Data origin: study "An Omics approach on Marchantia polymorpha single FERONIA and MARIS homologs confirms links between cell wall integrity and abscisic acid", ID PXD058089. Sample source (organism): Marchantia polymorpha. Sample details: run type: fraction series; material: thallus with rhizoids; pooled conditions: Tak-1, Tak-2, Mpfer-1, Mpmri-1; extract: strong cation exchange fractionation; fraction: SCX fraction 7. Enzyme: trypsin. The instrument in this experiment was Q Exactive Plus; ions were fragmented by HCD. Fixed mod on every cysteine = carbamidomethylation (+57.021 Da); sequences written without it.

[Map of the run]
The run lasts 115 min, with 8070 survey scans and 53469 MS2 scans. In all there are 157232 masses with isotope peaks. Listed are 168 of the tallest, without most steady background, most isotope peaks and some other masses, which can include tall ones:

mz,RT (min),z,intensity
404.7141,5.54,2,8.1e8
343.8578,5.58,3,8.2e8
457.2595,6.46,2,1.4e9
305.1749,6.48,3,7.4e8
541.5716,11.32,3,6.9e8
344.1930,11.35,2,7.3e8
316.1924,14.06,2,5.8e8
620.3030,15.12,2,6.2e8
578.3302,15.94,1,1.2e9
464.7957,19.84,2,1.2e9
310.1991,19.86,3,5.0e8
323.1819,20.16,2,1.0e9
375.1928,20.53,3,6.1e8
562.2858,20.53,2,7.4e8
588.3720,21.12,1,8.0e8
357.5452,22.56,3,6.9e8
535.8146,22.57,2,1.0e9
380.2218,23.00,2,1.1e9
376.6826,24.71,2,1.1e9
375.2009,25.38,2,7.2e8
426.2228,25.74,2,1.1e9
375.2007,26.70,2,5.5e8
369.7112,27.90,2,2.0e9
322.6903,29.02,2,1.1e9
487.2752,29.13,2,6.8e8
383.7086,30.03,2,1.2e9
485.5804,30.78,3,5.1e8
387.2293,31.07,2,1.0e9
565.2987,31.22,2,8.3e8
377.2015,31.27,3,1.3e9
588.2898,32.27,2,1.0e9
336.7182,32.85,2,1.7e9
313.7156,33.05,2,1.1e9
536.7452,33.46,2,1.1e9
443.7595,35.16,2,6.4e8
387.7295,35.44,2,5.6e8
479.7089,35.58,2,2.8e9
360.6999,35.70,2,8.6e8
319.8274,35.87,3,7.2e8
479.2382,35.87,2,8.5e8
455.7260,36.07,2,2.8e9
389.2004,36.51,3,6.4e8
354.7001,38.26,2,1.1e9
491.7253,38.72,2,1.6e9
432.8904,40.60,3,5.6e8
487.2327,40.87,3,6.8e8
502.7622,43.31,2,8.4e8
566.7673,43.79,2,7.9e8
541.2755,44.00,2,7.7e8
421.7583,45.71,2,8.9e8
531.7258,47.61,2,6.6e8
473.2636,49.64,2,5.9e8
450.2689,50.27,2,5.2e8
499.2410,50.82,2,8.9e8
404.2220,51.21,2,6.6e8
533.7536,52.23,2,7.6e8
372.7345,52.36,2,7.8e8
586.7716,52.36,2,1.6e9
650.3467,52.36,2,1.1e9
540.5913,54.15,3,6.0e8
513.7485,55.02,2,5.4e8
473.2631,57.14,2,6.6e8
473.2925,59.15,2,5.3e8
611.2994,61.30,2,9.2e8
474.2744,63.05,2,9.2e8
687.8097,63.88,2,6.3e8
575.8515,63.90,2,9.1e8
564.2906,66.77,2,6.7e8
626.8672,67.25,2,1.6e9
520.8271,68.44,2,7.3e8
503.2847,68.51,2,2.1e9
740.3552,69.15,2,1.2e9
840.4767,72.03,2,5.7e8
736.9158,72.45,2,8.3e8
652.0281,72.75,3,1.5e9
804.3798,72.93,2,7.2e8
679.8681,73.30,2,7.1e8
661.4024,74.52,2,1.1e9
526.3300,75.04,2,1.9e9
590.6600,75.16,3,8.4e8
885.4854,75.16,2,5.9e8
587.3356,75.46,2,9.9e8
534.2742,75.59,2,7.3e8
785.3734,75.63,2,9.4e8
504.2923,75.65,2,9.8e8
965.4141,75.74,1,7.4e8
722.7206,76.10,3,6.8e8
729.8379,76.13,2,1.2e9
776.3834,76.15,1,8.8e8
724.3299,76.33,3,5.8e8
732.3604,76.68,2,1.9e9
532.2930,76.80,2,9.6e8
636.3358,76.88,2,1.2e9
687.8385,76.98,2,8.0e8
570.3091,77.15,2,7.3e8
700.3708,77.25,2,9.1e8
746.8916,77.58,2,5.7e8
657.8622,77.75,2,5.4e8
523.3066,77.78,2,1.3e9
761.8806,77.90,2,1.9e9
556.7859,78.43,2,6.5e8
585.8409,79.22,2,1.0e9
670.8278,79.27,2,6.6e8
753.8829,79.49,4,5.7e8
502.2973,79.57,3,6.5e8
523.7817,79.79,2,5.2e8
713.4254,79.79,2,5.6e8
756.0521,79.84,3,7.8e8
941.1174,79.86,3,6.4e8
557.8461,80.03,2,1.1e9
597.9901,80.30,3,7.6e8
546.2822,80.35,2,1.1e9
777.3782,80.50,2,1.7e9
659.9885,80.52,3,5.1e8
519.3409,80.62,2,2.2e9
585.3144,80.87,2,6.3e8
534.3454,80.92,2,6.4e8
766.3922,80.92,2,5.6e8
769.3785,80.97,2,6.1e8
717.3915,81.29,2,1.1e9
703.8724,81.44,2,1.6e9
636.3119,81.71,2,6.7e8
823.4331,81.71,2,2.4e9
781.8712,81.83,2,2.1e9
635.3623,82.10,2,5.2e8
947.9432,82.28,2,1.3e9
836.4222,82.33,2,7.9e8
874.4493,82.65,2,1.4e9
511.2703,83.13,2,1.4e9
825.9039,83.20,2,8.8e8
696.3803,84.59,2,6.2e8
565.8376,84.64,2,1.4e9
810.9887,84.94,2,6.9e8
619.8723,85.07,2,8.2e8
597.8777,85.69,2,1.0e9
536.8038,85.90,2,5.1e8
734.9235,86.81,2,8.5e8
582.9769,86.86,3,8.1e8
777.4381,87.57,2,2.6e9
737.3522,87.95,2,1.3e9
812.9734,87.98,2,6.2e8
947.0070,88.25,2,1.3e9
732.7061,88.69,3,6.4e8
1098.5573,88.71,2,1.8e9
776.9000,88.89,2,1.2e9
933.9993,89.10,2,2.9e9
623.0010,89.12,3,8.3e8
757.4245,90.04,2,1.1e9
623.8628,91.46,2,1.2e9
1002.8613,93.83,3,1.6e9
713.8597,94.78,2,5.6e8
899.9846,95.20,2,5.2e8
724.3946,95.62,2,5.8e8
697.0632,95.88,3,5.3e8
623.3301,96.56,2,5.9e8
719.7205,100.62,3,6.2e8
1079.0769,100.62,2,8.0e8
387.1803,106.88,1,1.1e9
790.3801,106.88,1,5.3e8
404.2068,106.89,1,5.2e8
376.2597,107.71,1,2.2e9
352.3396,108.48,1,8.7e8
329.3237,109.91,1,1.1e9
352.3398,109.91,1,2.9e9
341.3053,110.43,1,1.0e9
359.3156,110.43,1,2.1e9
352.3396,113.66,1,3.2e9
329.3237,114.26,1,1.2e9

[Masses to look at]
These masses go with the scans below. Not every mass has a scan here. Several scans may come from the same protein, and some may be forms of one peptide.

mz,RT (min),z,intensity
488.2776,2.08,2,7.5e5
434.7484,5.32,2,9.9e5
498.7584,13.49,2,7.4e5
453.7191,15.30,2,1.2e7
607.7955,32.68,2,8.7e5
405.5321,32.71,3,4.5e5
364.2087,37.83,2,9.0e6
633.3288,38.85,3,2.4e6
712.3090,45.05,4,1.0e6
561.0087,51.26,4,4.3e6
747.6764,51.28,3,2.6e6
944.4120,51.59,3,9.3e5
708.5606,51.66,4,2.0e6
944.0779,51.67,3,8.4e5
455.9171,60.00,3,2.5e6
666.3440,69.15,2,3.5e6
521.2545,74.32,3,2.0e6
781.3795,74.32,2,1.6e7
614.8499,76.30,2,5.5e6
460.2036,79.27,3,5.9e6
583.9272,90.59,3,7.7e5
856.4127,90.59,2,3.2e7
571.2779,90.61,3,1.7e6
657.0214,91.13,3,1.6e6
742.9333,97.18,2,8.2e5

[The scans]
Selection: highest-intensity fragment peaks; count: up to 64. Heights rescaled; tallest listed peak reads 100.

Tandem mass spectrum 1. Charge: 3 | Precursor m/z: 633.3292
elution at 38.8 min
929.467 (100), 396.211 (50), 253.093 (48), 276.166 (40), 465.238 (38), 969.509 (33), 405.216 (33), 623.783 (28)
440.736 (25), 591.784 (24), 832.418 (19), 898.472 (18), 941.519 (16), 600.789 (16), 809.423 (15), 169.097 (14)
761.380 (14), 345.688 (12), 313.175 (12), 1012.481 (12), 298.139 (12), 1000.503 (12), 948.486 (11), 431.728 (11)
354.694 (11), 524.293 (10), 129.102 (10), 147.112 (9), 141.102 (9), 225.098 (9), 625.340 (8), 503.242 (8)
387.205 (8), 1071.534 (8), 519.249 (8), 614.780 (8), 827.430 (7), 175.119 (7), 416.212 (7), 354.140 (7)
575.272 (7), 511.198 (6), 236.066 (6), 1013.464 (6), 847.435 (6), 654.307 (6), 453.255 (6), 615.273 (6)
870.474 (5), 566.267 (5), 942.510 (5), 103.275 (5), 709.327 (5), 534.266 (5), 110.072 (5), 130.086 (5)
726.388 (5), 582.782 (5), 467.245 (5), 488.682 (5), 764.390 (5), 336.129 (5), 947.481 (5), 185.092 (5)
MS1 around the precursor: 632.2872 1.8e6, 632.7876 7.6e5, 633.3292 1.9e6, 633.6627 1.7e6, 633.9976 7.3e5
Matched peaks: 175.119 y1 +R, 276.166 y2 +T, 519.249 y4 +QD, 761.380 y6 +EI, 832.418 y7 +A, 929.467 y8 +P, 465.238 y8++, 1000.503 y9 +A, 1071.534 y10 +A, 453.255 b4, 524.293 b5 +A, 625.340 b6 +T, 313.175 b6++, 726.388 b7 +T, 827.430 b8 +T, 898.472 b9 +A, 969.509 b10 +A, 354.694 b7-H2O++, 809.423 b8-H2O, 405.216 b8-H2O++, 440.736 b9-H2O++, 870.474 a9, 941.519 a10, 141.102 internal AP-CO, 169.097 internal AP, 298.139 internal PAE, 654.307 internal PAEIQD
Rank 1: RAPQATTTAAPAEIQDTR (99%)

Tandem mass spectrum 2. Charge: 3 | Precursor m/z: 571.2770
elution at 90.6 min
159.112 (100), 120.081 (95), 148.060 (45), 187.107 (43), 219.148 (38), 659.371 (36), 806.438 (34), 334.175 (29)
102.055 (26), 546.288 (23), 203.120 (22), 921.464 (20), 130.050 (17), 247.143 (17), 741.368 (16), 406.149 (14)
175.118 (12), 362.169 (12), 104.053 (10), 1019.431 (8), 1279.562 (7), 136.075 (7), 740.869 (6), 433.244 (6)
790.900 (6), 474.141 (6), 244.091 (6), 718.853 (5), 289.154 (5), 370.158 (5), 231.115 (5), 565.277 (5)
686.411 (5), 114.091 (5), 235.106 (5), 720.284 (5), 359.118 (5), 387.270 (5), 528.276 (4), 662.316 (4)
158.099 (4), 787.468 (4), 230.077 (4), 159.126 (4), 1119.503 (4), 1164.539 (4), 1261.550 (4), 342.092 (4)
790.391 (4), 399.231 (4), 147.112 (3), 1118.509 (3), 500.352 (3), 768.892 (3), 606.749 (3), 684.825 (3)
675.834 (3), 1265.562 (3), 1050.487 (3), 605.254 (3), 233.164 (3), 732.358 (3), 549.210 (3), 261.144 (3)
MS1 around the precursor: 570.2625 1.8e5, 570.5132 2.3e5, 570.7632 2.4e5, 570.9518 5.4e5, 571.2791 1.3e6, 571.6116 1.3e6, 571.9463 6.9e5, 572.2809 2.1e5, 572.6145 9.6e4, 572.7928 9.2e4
Matched peaks: 148.060 y1 +E, 261.144 y2 +L, 546.288 y4 +RE, 659.371 y5 +L, 806.438 y6 +F, 921.464 y7 +D, 1164.539 y9 +NE, 1279.562 y10 +D, 187.107 b2 +SV, 334.175 b3 +F, 433.244 b4 +V, 662.316 b6 +DN, 130.050 y1-H2O, 528.276 y4-H2O, 159.112 a2, 565.277 parent-H2O+++, 219.148 internal VF-CO, 230.077 internal DN, 244.091 internal NE, 247.143 internal VF, 359.118 internal DNE, 362.169 internal FVD, 399.231 internal LRE, 102.055 Imm-E, 120.081 Imm-F
Rank 1: SVFVDNEDFLRELE (99%)

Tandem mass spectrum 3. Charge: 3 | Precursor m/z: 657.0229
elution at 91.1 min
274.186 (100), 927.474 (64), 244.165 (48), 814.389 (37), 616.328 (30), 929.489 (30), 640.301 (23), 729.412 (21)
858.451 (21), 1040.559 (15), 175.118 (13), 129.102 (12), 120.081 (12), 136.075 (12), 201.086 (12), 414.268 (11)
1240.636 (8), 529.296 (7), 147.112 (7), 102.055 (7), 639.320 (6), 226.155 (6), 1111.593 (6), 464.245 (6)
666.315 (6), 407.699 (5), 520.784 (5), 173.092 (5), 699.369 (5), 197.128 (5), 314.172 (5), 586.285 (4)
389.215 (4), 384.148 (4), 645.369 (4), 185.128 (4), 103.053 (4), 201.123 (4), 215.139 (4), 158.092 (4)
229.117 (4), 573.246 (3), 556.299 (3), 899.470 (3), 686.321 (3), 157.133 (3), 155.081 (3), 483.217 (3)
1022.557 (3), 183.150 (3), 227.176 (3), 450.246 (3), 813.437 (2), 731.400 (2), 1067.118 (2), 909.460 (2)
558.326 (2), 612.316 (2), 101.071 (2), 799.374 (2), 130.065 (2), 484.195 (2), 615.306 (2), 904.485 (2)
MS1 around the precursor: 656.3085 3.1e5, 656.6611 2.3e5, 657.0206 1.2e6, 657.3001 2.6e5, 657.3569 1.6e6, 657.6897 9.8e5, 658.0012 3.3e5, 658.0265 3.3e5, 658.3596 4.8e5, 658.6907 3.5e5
Matched peaks: 147.112 y1 +K, 244.165 y2 +P, 414.268 y4 +GL, 529.296 y5 +D, 616.328 y6 +S, 729.412 y7 +I, 858.451 y8 +E, 929.489 y9 +A, 586.285 b6, 699.369 b7 +L, 814.389 b8 +D, 407.699 b8++, 927.474 b9 +L, 464.245 b9++, 1040.559 b10 +L, 520.784 b10++, 1111.593 b11 +A, 556.299 b11++, 1240.636 b12 +E, 129.102 y1-H2O, 226.155 y2-H2O, 909.460 b9-H2O, 1022.557 b10-H2O, 155.081 internal GP, 157.133 internal LA-CO, 173.092 internal AE-CO, 185.128 internal LA, 201.086 internal AE, 201.123 internal IS, 227.176 internal LL, 229.117 internal DL, 314.172 internal LAE, 102.055 Imm-E
Rank 1: KGPTSDLDLLAEISDGLPK (99%)

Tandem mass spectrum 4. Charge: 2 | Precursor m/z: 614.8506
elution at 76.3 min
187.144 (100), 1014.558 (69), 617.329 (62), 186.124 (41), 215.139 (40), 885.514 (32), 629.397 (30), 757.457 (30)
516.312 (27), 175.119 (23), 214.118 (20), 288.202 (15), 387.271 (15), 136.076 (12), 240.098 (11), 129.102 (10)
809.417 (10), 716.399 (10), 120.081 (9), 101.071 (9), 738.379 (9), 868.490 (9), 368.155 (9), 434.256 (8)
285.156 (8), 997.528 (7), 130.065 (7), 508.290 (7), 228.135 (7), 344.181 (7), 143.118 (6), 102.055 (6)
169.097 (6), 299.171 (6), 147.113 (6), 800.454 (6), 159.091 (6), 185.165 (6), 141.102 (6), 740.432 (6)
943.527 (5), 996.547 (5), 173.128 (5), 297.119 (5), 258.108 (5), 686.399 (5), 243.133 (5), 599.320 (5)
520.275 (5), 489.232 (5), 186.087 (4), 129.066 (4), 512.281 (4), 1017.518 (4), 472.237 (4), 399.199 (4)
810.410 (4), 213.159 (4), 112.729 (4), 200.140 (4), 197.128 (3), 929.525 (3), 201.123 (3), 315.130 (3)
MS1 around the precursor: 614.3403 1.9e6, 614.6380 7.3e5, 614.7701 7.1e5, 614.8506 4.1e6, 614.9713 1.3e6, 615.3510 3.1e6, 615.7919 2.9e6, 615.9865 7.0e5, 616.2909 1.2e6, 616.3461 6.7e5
Matched peaks: 175.119 y1 +R, 288.202 y2 +L, 387.271 y3 +V, 516.312 y4 +E, 629.397 y5 +L, 757.457 y6 +Q, 885.514 y7 +Q, 1014.558 y8 +E, 215.139 b2 +TL, 344.181 b3 +E, 472.237 b4 +Q, 740.432 y6-NH3, 868.490 y7-NH3, 434.256 y7-H2O++, 996.547 y8-H2O, 997.528 y8-NH3, 197.128 b2-H2O, 187.144 a2, 185.165 internal VL-CO, 213.159 internal VL, 240.098 internal EQ-H2O, 243.133 internal LE, 258.108 internal EQ, 101.071 Imm-Q, 102.055 Imm-E
Rank 1: TLEQQLEVLR (99%)

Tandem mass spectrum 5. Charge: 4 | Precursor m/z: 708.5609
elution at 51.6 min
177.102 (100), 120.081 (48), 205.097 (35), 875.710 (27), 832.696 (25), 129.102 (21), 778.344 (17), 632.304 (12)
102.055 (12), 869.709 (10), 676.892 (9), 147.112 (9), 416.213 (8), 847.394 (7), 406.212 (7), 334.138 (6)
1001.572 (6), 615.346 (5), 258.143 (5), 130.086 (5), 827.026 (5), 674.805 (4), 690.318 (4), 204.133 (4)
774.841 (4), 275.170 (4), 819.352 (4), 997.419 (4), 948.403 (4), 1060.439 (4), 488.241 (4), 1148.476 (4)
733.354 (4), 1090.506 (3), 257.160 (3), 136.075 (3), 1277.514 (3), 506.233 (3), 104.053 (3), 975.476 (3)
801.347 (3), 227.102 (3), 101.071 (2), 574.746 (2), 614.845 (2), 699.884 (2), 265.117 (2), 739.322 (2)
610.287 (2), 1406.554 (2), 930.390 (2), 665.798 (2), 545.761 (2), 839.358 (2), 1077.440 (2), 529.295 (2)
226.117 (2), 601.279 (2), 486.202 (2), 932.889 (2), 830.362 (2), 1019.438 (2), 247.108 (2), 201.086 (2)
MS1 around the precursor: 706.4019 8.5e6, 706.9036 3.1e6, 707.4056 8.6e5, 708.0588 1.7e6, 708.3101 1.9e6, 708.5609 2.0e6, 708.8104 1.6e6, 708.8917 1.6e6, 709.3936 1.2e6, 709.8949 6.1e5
Matched peaks: 147.112 y1 +K, 275.170 y2 +Q, 406.212 y3 +M, 632.304 y5 +PE, 733.354 y6 +T, 847.394 y7 +N, 975.476 y8 +K, 488.241 y8++, 1090.506 y9 +D, 545.761 y9++, 610.287 y10++ +E, 674.805 y11++ +E, 739.322 y12++ +E, 774.841 y13++ +A, 839.358 y14++ +E, 1060.439 y18++, 778.344 y20+++ +GR, 832.696 y21+++ +Y, 875.710 y22+++ +E, 205.097 b2 +GF, 334.138 b3 +E, 129.102 y1-H2O, 130.086 y1-NH3, 257.160 y2-H2O, 258.143 y2-NH3, 830.362 y7-NH3, 601.279 y10-H2O++, 665.798 y11-H2O++, 177.102 a2, 201.086 internal EA, 227.102 internal PE, 486.202 internal PEMQ, 506.233 internal EYGR, 101.071 Imm-Q, 102.055 Imm-E, 104.053 Imm-M, 120.081 Imm-F, 136.075 Imm-Y
Rank 1: GFEYGRPTDEEAEEEDKNTPEMQK via the M+2 peak (99%)

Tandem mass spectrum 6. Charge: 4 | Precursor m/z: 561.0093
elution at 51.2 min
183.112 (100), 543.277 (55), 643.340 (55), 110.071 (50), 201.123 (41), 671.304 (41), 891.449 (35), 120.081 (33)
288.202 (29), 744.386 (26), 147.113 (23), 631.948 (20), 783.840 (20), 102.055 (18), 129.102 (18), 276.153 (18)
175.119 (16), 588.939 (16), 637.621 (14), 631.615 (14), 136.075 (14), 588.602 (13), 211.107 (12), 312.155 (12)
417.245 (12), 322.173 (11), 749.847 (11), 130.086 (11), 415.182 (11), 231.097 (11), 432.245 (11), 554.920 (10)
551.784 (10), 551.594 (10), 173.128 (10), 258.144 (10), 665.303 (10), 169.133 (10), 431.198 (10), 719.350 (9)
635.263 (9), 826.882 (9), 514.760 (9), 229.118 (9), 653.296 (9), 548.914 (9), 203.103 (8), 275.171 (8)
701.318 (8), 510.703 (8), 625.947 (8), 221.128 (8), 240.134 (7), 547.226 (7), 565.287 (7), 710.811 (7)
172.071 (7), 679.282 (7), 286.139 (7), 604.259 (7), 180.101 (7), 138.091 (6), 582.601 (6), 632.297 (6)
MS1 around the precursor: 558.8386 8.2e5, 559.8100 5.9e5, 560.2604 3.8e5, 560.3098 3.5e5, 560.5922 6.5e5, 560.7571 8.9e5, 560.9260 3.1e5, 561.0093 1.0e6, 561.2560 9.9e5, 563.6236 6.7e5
Matched peaks: 175.119 y1 +R, 288.202 y2 +L, 417.245 y3 +E, 643.340 y5 +PE, 322.173 y5++, 744.386 y6 +T, 891.449 y7 +F, 514.760 y8++ +H, 565.287 y9++ +T, 826.882 y13++, 551.594 y13+++, 637.621 y15+++ +EE, 671.304 y16+++ +T, 229.118 b2 +EV, 749.847 y12-NH3++, 211.107 b2-H2O, 312.155 b3-H2O, 547.226 b9-H2O++, 102.055 a1, 201.123 a2, 203.103 internal TE-CO, 231.097 internal TE, 110.071 Imm-H, 120.081 Imm-F
Rank 1: EVTEEHQEETHFTPEELR via the M+1 peak (99%)

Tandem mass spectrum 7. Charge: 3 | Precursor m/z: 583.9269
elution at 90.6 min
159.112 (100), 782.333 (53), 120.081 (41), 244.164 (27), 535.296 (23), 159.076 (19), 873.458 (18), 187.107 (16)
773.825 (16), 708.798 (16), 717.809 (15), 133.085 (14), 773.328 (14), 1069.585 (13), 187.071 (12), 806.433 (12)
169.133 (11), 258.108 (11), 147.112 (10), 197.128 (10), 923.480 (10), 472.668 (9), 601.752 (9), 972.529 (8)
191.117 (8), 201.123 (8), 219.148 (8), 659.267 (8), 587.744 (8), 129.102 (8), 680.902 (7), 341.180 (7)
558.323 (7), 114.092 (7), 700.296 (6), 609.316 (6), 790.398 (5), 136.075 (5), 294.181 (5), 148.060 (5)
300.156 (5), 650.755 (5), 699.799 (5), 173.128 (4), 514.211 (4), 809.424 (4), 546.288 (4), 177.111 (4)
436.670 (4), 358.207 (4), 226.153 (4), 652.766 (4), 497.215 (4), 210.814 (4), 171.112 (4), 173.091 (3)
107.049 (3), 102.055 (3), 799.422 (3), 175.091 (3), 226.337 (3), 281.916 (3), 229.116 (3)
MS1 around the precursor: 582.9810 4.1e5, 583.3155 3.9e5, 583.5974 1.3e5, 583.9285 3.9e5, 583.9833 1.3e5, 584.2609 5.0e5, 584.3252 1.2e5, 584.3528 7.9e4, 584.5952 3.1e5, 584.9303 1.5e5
Against scan 2, this peptide measures about 37.95 Da heavier. Shared peaks include that scan's b2, y1, y4 and y6.
Matched peaks: 148.060 y1 +E, 546.288 y4 +REL, 806.433 y6 +FL, 601.752 y9++ +NE[+37.9469]D, 659.267 y10++ +D, 708.798 y11++ +V, 782.333 y12++ +F, 187.107 b2 +SV, 650.755 y10-NH3++, 699.799 y11-H2O++, 773.328 y12-H2O++, 773.825 y12-NH3++, 159.112 a2, 102.055 Imm-E, 120.081 Imm-F, 700.296 y11-H2O++ 13C
Rank 1: SVFVDNEDFLRELE with a calcium ion in place of two protons (+37.947 Da); the site is not settled (90%)

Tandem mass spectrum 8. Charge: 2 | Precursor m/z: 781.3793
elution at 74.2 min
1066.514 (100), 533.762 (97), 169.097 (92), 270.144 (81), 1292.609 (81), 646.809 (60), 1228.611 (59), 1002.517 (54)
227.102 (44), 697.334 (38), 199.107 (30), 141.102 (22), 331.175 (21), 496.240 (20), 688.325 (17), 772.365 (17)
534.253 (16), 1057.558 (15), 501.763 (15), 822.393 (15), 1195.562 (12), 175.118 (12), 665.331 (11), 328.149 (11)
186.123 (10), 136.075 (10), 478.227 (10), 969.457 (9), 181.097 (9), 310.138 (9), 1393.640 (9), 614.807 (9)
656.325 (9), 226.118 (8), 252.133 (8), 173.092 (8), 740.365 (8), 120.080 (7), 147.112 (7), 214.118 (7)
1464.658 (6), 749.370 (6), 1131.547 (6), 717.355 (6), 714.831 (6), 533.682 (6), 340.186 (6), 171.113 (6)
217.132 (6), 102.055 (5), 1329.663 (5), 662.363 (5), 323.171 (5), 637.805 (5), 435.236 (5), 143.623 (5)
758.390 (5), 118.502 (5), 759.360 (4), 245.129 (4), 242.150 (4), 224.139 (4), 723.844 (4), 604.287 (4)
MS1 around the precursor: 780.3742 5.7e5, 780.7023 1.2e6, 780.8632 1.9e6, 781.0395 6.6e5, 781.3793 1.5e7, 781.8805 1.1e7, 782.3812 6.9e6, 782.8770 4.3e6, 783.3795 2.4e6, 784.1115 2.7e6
Matched peaks: 175.118 y1 +R, 435.236 y3 +M[+15.9949]L, 662.363 y5 +QV, 822.393 y6 +C, 969.457 y7 +F, 1066.514 y8 +P, 533.762 y8++, 1195.562 y9 +E, 1292.609 y10 +P, 646.809 y10++, 697.334 y11++ +T, 169.097 b2 +PA, 270.144 b3 +T, 496.240 b5 +PE, 740.365 b7 +PF, 758.390 y6-CH4SO, 1002.517 y8-CH4SO, 501.763 y8-CH4SO++, 1228.611 y10-CH4SO, 614.807 y10-CH4SO++, 637.805 y10-H2O++, 1329.663 y11-CH4SO, 665.331 y11-CH4SO++, 688.325 y11-H2O++, 723.844 y12-H2O++, 252.133 b3-H2O, 478.227 b5-H2O, 141.102 a2, 242.150 a3, 772.365 parent-H2O++, 171.113 internal TP-CO, 173.092 internal AT, 181.097 internal TP-H2O, 199.107 internal TP, 217.132 internal PF-CO, 227.102 internal PE, 245.129 internal PF, 310.138 internal TPE-H2O, 328.149 internal TPE, 102.055 Imm-E, 120.080 Imm-F
Rank 1: PATPEPFCQVM[+15.9949]LR (99%)

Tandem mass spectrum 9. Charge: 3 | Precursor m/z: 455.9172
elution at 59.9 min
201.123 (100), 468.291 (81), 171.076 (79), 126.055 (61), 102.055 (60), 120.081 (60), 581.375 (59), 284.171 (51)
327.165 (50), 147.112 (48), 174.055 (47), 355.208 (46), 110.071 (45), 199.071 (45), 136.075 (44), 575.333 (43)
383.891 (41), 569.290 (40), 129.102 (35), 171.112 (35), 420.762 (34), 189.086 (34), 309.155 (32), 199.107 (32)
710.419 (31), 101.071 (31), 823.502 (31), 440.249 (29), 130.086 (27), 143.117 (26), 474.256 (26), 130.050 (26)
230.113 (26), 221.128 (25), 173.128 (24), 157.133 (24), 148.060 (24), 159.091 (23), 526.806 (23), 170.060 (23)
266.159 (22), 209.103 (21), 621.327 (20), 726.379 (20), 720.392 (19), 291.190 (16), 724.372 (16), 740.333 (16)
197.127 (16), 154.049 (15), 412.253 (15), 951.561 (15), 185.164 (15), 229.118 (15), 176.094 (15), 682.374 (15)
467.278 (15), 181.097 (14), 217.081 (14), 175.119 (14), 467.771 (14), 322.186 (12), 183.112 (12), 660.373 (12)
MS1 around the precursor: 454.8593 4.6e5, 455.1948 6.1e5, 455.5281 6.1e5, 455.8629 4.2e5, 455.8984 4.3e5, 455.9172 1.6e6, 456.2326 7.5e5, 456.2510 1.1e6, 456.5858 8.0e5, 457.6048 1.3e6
Matched peaks: 147.112 y1 +K, 284.171 y2 +H, 355.208 y3 +A, 468.291 y4 +L, 581.375 y5 +I, 291.190 y5++, 710.419 y6 +E, 823.502 y7 +L, 412.253 y7++, 951.561 y8 +Q, 526.806 y9++ +T, 575.333 y10++ +P, 383.891 y10+++, 217.081 b2 +ES, 129.102 y1-H2O, 130.086 y1-NH3, 266.159 y2-H2O, 467.278 y8-H2O++, 467.771 y8-NH3++, 199.071 b2-H2O, 102.055 a1, 189.086 a2, 309.155 internal PTQ-H2O, 322.186 internal LAH, 327.165 internal PTQ, 440.249 internal PTQL, 569.290 internal PTQLE, 682.374 internal PTQLEI, 101.071 Imm-Q, 110.071 Imm-H
Rank 1: ESPTQLEILAHK (99%)

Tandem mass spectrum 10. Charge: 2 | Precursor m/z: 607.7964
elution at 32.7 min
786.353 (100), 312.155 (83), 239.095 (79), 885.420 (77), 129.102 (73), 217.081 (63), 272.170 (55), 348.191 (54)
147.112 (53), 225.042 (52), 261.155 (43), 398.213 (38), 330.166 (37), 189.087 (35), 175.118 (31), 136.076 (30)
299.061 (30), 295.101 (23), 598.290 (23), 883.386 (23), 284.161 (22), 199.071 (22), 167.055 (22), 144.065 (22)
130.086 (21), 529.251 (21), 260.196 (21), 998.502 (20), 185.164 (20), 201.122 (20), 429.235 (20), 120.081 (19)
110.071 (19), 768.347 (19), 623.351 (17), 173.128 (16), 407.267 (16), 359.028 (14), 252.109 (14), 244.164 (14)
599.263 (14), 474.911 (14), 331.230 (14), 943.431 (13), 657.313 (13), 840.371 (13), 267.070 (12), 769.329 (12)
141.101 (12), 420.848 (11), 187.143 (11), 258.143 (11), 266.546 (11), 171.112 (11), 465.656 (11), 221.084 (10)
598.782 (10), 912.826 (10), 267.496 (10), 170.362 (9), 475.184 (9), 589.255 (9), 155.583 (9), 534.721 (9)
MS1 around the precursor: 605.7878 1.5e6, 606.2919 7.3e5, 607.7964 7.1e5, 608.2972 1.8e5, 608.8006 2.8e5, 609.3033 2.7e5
Matched peaks: 147.112 y1 +K, 261.155 y2 +N, 398.213 y3 +H, 529.251 y4 +M, 657.313 y5 +Q, 786.353 y6 +E, 885.420 y7 +V, 998.502 y8 +L, 217.081 b2 +DT, 330.166 b3 +L, 429.235 b4 +V, 129.102 y1-H2O, 130.086 y1-NH3, 768.347 y6-H2O, 769.329 y6-NH3, 199.071 b2-H2O, 312.155 b3-H2O, 189.087 a2, 598.782 parent-H2O++, 252.109 internal HN, 110.071 Imm-H
Rank 1: DTLVEQMHNK (99%)

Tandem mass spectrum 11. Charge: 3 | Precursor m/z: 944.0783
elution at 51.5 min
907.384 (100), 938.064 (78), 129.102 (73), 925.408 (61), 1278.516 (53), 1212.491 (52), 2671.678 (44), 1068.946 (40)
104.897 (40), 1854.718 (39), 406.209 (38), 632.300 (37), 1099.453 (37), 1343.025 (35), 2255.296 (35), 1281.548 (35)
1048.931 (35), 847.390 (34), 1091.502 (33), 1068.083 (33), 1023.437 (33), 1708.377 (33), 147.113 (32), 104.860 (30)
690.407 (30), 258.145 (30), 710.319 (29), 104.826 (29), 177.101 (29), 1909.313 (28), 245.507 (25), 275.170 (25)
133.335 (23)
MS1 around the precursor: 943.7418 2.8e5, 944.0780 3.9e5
Matched peaks: 147.113 y1 +K, 275.170 y2 +Q, 406.209 y3 +M, 632.300 y5 +PE, 847.390 y7 +NT, 710.319 b6, 1023.437 b9 +PTD, 1281.548 b11 +EE, 1854.718 b16, 1048.931 b18++ +KN, 1099.453 b19++ +T, 1212.491 b21++ +PE, 129.102 y1-H2O, 258.145 y2-NH3, 177.101 a2, 938.064 parent-NH3+++
Rank 1: GFEYGRPTDEEAEEEDKNTPEMQK via the M+1 peak (90%)

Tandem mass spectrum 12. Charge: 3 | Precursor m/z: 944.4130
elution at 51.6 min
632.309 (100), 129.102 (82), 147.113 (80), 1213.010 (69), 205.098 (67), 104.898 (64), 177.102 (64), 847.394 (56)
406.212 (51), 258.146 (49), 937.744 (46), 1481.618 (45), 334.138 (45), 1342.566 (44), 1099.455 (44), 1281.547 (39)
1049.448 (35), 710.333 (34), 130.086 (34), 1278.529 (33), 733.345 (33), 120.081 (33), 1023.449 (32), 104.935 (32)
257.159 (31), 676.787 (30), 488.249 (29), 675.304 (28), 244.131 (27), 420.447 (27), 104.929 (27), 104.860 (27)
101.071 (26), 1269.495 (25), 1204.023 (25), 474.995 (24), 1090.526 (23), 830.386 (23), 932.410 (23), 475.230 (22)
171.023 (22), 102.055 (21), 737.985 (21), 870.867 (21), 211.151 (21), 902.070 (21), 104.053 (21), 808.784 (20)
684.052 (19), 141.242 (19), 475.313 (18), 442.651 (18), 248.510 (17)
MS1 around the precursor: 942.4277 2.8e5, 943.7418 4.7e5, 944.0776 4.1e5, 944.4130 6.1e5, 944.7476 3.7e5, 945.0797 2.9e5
Matched peaks: 147.113 y1 +K, 406.212 y3 +MQ, 632.309 y5 +PE, 733.345 y6 +T, 847.394 y7 +N, 488.249 y8++ +K, 1090.526 y9 +D, 205.098 b2 +GF, 334.138 b3 +E, 710.333 b6 +YGR, 1023.449 b9 +PTD, 1281.547 b11 +EE, 676.787 b12++ +A, 1481.618 b13 +E, 1099.455 b19++, 129.102 y1-H2O, 130.086 y1-NH3, 257.159 y2-H2O, 258.146 y2-NH3, 830.386 y7-NH3, 1269.495 b22-NH3++, 177.102 a2, 937.744 parent-H2O+++, 244.131 internal DK, 101.071 Imm-Q, 102.055 Imm-E, 104.053 Imm-M, 120.081 Imm-F
Rank 1: GFEYGRPTDEEAEEEDKNTPEMQK via the M+2 peak (99%)

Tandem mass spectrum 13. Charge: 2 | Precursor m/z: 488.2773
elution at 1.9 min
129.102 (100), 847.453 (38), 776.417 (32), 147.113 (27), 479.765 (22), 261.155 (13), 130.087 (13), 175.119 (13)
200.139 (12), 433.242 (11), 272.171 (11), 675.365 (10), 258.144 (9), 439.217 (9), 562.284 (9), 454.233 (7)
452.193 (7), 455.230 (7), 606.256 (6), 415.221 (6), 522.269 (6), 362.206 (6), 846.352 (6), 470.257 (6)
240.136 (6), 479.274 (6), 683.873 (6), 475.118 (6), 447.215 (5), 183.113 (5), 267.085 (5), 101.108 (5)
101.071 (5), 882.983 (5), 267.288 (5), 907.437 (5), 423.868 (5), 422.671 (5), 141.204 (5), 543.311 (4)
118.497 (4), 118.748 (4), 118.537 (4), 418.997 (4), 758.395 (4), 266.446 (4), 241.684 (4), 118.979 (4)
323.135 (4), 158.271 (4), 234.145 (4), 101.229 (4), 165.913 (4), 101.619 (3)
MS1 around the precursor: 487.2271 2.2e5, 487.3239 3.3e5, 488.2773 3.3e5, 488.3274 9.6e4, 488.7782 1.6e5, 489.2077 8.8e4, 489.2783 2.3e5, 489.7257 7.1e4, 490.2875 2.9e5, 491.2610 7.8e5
Matched peaks: 147.113 y1 +K, 362.206 y3 +SQ, 433.242 y4 +A, 562.284 y5 +E, 675.365 y6 +L, 776.417 y7 +T, 847.453 y8 +A, 200.139 b2 +KA, 543.311 b5 +TLE, 415.221 b8++ +ASQ, 129.102 y1-H2O, 130.087 y1-NH3, 258.144 y2-NH3, 758.395 y7-H2O, 183.113 b2-NH3, 101.108 a1, 479.274 parent-H2O++, 479.765 parent-NH3++, 101.071 Imm-Q
Rank 1: KATLEASQK (99%)

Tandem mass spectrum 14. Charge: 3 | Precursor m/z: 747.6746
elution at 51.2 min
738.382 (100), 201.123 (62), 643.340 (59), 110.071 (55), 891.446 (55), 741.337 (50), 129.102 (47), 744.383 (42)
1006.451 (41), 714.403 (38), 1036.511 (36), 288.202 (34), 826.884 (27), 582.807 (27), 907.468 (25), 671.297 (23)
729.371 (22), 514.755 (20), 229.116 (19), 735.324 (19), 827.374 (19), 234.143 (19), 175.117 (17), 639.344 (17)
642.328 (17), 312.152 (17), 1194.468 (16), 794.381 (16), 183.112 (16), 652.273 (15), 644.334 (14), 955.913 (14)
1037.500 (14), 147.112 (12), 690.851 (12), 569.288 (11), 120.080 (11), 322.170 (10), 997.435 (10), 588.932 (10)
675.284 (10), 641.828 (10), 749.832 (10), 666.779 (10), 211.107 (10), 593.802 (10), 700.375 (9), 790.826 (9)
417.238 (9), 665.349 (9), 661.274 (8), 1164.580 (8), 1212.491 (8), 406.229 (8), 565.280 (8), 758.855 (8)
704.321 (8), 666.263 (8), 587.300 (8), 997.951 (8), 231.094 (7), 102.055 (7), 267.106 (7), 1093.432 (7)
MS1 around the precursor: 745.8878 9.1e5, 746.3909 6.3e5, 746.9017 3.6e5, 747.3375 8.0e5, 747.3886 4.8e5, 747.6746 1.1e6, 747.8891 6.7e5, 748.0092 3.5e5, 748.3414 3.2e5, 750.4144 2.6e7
Matched peaks: 175.117 y1 +R, 288.202 y2 +L, 417.238 y3 +E, 643.340 y5 +PE, 322.170 y5++, 744.383 y6 +T, 891.446 y7 +F, 514.755 y8++ +H, 565.280 y9++ +T, 826.884 y13++, 955.913 y15++ +EE, 1006.451 y16++ +T, 671.297 y16+++, 704.321 y17+++ +V, 229.116 b2 +EV, 1212.491 b10, 675.284 b11++ +H, 749.832 y12-NH3++, 997.435 y16-H2O++, 997.951 y16-NH3++, 211.107 b2-H2O, 312.152 b3-H2O, 1093.432 b9-H2O, 1194.468 b10-H2O, 666.263 b11-H2O++, 666.779 b11-NH3++, 790.826 b13-NH3++, 102.055 a1, 201.123 a2, 741.337 parent-H2O+++, 231.094 internal TE, 267.106 internal EH, 110.071 Imm-H, 120.080 Imm-F
Rank 1: EVTEEHQEETHFTPEELR via the M+1 peak (99%)

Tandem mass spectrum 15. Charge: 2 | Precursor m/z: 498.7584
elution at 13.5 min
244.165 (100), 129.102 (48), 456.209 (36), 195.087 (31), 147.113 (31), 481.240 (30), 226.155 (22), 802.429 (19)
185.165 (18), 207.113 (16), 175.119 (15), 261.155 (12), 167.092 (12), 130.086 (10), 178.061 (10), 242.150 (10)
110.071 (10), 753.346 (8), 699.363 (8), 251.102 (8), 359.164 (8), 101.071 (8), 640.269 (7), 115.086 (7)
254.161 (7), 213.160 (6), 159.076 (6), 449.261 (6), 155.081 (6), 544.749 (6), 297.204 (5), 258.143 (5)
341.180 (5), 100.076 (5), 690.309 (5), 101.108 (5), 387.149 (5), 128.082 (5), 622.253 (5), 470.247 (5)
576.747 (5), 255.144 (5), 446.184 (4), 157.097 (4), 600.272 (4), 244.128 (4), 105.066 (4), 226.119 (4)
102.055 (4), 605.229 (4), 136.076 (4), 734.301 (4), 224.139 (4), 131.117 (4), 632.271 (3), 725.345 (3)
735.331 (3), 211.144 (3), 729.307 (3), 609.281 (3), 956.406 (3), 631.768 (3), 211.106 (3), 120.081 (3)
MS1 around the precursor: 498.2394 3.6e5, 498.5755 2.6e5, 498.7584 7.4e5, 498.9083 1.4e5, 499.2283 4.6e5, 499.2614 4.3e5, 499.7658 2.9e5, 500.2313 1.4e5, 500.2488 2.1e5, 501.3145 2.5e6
Matched peaks: 147.113 y1 +K, 244.165 y2 +P, 802.429 y8, 470.247 y9++ +H, 195.087 b2 +GH, 640.269 b7, 753.346 b8 +L, 129.102 y1-H2O, 130.086 y1-NH3, 226.155 y2-H2O, 622.253 b7-H2O, 167.092 a2, 101.108 Imm-K, 102.055 Imm-E, 110.071 Imm-H
Rank 1: GHGESTALPK (85%)

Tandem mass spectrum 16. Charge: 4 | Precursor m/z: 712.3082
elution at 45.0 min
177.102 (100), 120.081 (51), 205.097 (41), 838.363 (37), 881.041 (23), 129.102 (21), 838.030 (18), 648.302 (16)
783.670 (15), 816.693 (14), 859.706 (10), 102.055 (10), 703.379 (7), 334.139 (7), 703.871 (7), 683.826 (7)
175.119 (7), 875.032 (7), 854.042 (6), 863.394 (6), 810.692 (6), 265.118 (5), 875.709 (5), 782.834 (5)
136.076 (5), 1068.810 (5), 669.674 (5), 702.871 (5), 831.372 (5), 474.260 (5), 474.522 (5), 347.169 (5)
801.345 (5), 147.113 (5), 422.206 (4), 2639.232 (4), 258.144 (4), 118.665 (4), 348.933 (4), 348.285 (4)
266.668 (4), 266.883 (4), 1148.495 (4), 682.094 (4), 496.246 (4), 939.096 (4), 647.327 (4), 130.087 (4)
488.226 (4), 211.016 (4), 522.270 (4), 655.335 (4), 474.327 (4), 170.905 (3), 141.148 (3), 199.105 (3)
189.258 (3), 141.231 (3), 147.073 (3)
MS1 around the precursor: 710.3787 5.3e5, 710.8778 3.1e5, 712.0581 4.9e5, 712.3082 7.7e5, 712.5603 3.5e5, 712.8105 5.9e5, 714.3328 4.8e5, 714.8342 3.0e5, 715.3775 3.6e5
Matched peaks: 147.113 y1 +K, 422.206 y3 +M[+15.9949]Q, 648.302 y5 +PE, 863.394 y7 +NT, 496.246 y8++ +K, 782.834 y13++, 783.670 y20+++, 838.030 y21+++ +Y, 881.041 y22+++ +E, 205.097 b2 +GF, 334.139 b3 +E, 129.102 y1-H2O, 130.087 y1-NH3, 258.144 y2-NH3, 838.363 y14-H2O++, 177.102 a2, 102.055 Imm-E, 120.081 Imm-F, 136.076 Imm-Y
Rank 1: GFEYGRPTDEEAEEEDKNTPEM[+15.9949]QK via the M+1 peak (90%)

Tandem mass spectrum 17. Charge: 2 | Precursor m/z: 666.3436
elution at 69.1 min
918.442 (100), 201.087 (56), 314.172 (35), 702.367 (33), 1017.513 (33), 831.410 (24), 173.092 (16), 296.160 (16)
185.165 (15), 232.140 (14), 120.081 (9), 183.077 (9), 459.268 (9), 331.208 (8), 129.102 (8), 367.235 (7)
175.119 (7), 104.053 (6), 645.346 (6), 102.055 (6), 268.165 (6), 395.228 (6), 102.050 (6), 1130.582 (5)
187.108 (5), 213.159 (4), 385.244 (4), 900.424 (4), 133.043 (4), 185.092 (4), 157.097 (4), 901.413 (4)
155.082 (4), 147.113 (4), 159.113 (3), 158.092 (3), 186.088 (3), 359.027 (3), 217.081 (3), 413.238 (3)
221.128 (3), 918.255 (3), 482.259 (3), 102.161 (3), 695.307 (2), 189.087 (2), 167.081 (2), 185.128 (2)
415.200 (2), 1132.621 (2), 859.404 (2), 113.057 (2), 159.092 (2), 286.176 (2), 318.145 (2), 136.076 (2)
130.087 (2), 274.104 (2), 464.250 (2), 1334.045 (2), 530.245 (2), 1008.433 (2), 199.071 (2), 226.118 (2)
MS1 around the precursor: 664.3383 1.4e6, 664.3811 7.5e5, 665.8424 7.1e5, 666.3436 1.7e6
Matched peaks: no assignments
Rank 1: unidentified

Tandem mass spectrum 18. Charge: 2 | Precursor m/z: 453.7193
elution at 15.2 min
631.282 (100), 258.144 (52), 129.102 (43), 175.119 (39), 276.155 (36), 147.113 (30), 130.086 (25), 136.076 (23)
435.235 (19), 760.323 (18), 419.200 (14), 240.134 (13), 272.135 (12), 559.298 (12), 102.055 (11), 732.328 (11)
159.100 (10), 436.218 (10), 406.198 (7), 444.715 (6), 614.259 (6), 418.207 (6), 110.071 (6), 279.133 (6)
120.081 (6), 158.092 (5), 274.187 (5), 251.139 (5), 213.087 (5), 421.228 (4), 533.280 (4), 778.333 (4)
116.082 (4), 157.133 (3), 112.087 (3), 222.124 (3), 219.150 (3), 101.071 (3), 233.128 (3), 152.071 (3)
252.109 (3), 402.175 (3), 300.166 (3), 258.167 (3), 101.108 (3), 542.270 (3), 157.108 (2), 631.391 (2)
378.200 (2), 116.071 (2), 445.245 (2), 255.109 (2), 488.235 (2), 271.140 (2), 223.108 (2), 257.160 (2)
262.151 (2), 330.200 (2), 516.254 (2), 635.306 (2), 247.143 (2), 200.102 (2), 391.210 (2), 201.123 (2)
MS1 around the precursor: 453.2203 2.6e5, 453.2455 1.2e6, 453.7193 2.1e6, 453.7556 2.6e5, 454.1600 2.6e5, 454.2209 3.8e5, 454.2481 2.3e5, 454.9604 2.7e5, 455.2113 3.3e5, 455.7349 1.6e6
Matched peaks: 147.113 y1 +K, 276.155 y2 +E, 488.235 y4 +PD, 635.306 y5 +F, 272.135 b2 +RD, 419.200 b3 +F, 516.254 b4 +P, 631.282 b5 +D, 760.323 b6 +E, 129.102 y1-H2O, 130.086 y1-NH3, 258.144 y2-H2O, 255.109 b2-NH3, 402.175 b3-NH3, 614.259 b5-NH3, 391.210 a3, 732.328 a6, 444.715 parent-H2O++, 213.087 internal PD, 101.108 Imm-K, 102.055 Imm-E, 112.087 Imm-R-NH3, 120.081 Imm-F
Rank 1: RDFPDEK (99%)

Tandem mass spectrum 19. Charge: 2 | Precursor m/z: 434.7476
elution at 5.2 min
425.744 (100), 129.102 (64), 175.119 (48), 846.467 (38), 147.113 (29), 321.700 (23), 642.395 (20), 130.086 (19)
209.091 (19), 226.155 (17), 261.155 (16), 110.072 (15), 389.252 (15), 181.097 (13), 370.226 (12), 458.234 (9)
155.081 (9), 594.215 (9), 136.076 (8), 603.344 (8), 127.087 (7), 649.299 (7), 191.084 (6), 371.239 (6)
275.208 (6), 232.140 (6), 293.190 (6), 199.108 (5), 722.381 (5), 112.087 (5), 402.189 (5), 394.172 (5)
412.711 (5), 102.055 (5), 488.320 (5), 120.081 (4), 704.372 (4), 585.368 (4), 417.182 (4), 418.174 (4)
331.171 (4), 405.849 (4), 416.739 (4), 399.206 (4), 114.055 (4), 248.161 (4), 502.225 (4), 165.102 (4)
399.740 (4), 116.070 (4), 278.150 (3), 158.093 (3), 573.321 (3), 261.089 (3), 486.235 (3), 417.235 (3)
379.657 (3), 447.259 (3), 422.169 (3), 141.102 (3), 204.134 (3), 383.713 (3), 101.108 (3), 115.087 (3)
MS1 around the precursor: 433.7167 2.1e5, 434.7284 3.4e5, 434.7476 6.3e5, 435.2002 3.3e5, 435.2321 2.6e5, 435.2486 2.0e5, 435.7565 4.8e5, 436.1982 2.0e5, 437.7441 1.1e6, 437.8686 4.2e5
Matched peaks: 147.113 y1 +K, 204.134 y2 +G, 261.155 y3 +G, 389.252 y4 +K, 488.320 y5 +V, 585.368 y6 +P, 293.190 y6++, 642.395 y7 +G, 321.700 y7++, 370.226 y8++ +P, 722.381 b8, 129.102 y1-H2O, 130.086 y1-NH3, 371.239 y4-H2O, 209.091 b2-H2O, 704.372 b8-H2O, 102.055 a1, 199.108 a2, 425.744 parent-H2O++, 127.087 internal PG-CO, 155.081 internal PG, 101.108 Imm-K
Rank 1: EPGPVKGGK (99%)

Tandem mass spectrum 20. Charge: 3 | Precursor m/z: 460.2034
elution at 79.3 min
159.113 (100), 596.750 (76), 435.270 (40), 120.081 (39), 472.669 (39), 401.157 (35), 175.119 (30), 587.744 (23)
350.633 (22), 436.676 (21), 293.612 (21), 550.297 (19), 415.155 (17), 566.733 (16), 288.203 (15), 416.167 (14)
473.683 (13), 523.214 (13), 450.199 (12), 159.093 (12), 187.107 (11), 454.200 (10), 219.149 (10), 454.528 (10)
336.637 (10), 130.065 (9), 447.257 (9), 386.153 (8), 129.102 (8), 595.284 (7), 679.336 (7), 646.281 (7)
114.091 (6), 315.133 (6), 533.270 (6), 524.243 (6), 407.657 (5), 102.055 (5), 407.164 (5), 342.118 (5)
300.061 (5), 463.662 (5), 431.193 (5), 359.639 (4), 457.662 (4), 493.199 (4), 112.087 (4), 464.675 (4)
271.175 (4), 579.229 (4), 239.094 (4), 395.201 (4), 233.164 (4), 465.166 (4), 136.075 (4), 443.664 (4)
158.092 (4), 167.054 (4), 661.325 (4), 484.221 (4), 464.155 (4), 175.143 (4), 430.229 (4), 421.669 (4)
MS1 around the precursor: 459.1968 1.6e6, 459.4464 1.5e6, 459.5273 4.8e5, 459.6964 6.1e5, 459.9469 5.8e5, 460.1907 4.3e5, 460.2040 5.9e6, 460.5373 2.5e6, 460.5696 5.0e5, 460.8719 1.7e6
Against scan 7, this peptide measures about 371.17 Da lighter. Shared peaks include that scan's b2. Moved by the same mass, divided by the ion's charge: scan 7's y4 to 175.119 (y1 here), y6 to 435.270 (y3 here), y10++ to 473.683 (y7++ here), y11++ to 523.214 (y8++ here), y12++ to 596.750 (y9++ here).
Matched peaks: 175.119 y1 +R, 288.203 y2 +L, 435.270 y3 +F, 550.297 y4 +D, 679.336 y5 +E, 473.683 y7++ +D[+37.9469]N, 523.214 y8++ +V, 596.750 y9++ +F, 646.281 y10++ +V, 431.193 y10+++, 187.107 b2 +SV, 158.092 y1-NH3, 271.175 y2-NH3, 533.270 y4-NH3, 661.325 y5-H2O, 464.675 y7-H2O++, 465.166 y7-NH3++, 587.744 y9-H2O++, 159.113 a2, 454.200 parent-H2O+++, 454.528 parent-NH3+++, 102.055 Imm-E, 112.087 Imm-R-NH3, 120.081 Imm-F
Rank 1: SVFVDNEDFLR with a calcium ion in place of two protons (+37.947 Da); the site is not settled (90%)

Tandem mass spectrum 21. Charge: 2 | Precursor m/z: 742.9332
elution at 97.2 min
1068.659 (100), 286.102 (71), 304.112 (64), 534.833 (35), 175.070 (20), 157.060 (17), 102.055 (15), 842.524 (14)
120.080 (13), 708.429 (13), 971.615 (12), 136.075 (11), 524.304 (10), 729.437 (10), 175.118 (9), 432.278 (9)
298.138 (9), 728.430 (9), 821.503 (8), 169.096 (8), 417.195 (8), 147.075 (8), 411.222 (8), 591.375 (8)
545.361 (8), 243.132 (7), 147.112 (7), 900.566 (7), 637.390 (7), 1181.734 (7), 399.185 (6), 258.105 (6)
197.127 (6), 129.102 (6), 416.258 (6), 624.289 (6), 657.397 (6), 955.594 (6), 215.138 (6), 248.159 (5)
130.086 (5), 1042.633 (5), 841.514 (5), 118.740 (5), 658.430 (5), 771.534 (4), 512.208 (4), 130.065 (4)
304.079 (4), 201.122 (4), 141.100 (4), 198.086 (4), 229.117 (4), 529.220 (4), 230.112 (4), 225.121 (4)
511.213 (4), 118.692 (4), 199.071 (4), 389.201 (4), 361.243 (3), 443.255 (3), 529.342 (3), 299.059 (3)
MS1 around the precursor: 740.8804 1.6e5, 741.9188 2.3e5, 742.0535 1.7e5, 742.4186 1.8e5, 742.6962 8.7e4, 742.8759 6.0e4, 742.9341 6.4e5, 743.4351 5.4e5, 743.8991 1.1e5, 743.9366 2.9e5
Matched peaks: 147.112 y1 +K, 248.159 y2 +T, 361.243 y3 +L, 432.278 y4 +A, 545.361 y5 +L, 771.534 y7 +LL, 900.566 y8 +E, 971.615 y9 +A, 1068.659 y10 +P, 534.833 y10++, 1181.734 y11 +L, 591.375 y11++, 175.070 b2 +SS, 304.112 b3 +E, 417.195 b4 +L, 129.102 y1-H2O, 130.086 y1-NH3, 157.060 b2-H2O, 286.102 b3-H2O, 399.185 b4-H2O, 147.075 a2, 389.201 a4, 141.100 internal PA-CO, 169.096 internal PA, 197.127 internal LT-H2O, 215.138 internal LT, 225.121 internal EL-H2O, 243.132 internal EL, 298.138 internal PAE, 411.222 internal ELPA, 524.304 internal PAELL, 637.390 internal PAELLL, 102.055 Imm-E
Rank 1: SSELPAELLLALTK (99%)

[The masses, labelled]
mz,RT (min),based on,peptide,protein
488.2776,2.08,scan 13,KATLEASQK,Uncharacterized protein (A0A176WP10)
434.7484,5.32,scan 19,EPGPVKGGK,Lactoylglutathione lyase (A0A176VLZ5)
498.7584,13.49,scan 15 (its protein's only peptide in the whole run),GHGESTALPK,AB hydrolase-1 domain-containing protein (A0A176VI18) (rests on one peptide)
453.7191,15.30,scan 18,RDFPDEK,Lactoylglutathione lyase (A0A176VLZ5)
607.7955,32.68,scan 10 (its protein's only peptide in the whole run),DTLVEQMHNK,Mediator of RNA polymerase II transcription subunit 33A (A0AAF6ANA1) (rests on one peptide)
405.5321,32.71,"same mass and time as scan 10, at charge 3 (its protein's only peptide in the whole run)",DTLVEQMHNK,Mediator of RNA polymerase II transcription subunit 33A (A0AAF6ANA1) (rests on one peptide)
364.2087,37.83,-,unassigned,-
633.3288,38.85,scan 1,RAPQATTTAAPAEIQDTR,Uncharacterized protein (A0A176WP10)
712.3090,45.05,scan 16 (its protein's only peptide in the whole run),GFEYGRPTDEEAEEEDKNTPEM[+15.9949]QK via the M+1 peak,DNA-directed RNA polymerase I subunit rpa49 (A0A176WK72) (rests on one peptide)
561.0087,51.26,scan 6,EVTEEHQEETHFTPEELR via the M+1 peak,Uncharacterized protein (A0A176WP10)
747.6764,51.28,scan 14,EVTEEHQEETHFTPEELR via the M+1 peak,Uncharacterized protein (A0A176WP10)
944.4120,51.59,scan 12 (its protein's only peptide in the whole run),GFEYGRPTDEEAEEEDKNTPEMQK via the M+2 peak,DNA-directed RNA polymerase I subunit rpa49 (A0A176WK72) (rests on one peptide)
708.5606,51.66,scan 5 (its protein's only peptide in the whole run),GFEYGRPTDEEAEEEDKNTPEMQK via the M+2 peak,DNA-directed RNA polymerase I subunit rpa49 (A0A176WK72) (rests on one peptide)
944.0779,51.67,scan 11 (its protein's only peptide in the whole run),GFEYGRPTDEEAEEEDKNTPEMQK via the M+1 peak,DNA-directed RNA polymerase I subunit rpa49 (A0A176WK72) (rests on one peptide)
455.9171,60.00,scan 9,ESPTQLEILAHK,Uncharacterized protein (A0A176WP10)
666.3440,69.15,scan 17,unassigned,-
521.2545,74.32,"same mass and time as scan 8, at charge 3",PATPEPFCQVM[+15.9949]LR,Lactoylglutathione lyase (A0A176VLZ5)
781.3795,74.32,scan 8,PATPEPFCQVM[+15.9949]LR,Lactoylglutathione lyase (A0A176VLZ5)
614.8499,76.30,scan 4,TLEQQLEVLR,Uncharacterized protein (A0A176WP10)
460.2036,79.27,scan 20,SVFVDNEDFLR + a calcium ion in place of two protons (+37.947 Da) (site open),Lactoylglutathione lyase (A0A176VLZ5)
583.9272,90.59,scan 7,"SVFVDNEDFLRELE, carrying a calcium ion in place of two protons (+37.947 Da) at an undetermined site",Lactoylglutathione lyase (A0A176VLZ5)
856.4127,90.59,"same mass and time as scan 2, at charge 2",SVFVDNEDFLRELE,Lactoylglutathione lyase (A0A176VLZ5)
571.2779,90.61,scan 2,SVFVDNEDFLRELE,Lactoylglutathione lyase (A0A176VLZ5)
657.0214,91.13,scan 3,KGPTSDLDLLAEISDGLPK,Uncharacterized protein (A0A176WP10)
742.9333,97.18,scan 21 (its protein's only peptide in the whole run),SSELPAELLLALTK,RNA helicase (A0A176W7Y6) (rests on one peptide)

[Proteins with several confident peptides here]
- Scans 1, 3, 4, 6, 9, 13 and 14: 6 peptides of Uncharacterized protein (AXG93_1054s1180, A0A176WP10). These scans cover residues 279-296, 345-353, 417-435, 445-456, 632-641 and 1512-1529 of its 1612 residues.
- Scans 2, 7, 8, 18, 19 and 20: 5 peptides of Lactoylglutathione lyase (AXG93_939s1370, A0A176VLZ5). These scans cover residues 132-138, 199-207, 227-239 and 351-364 of its 364 residues.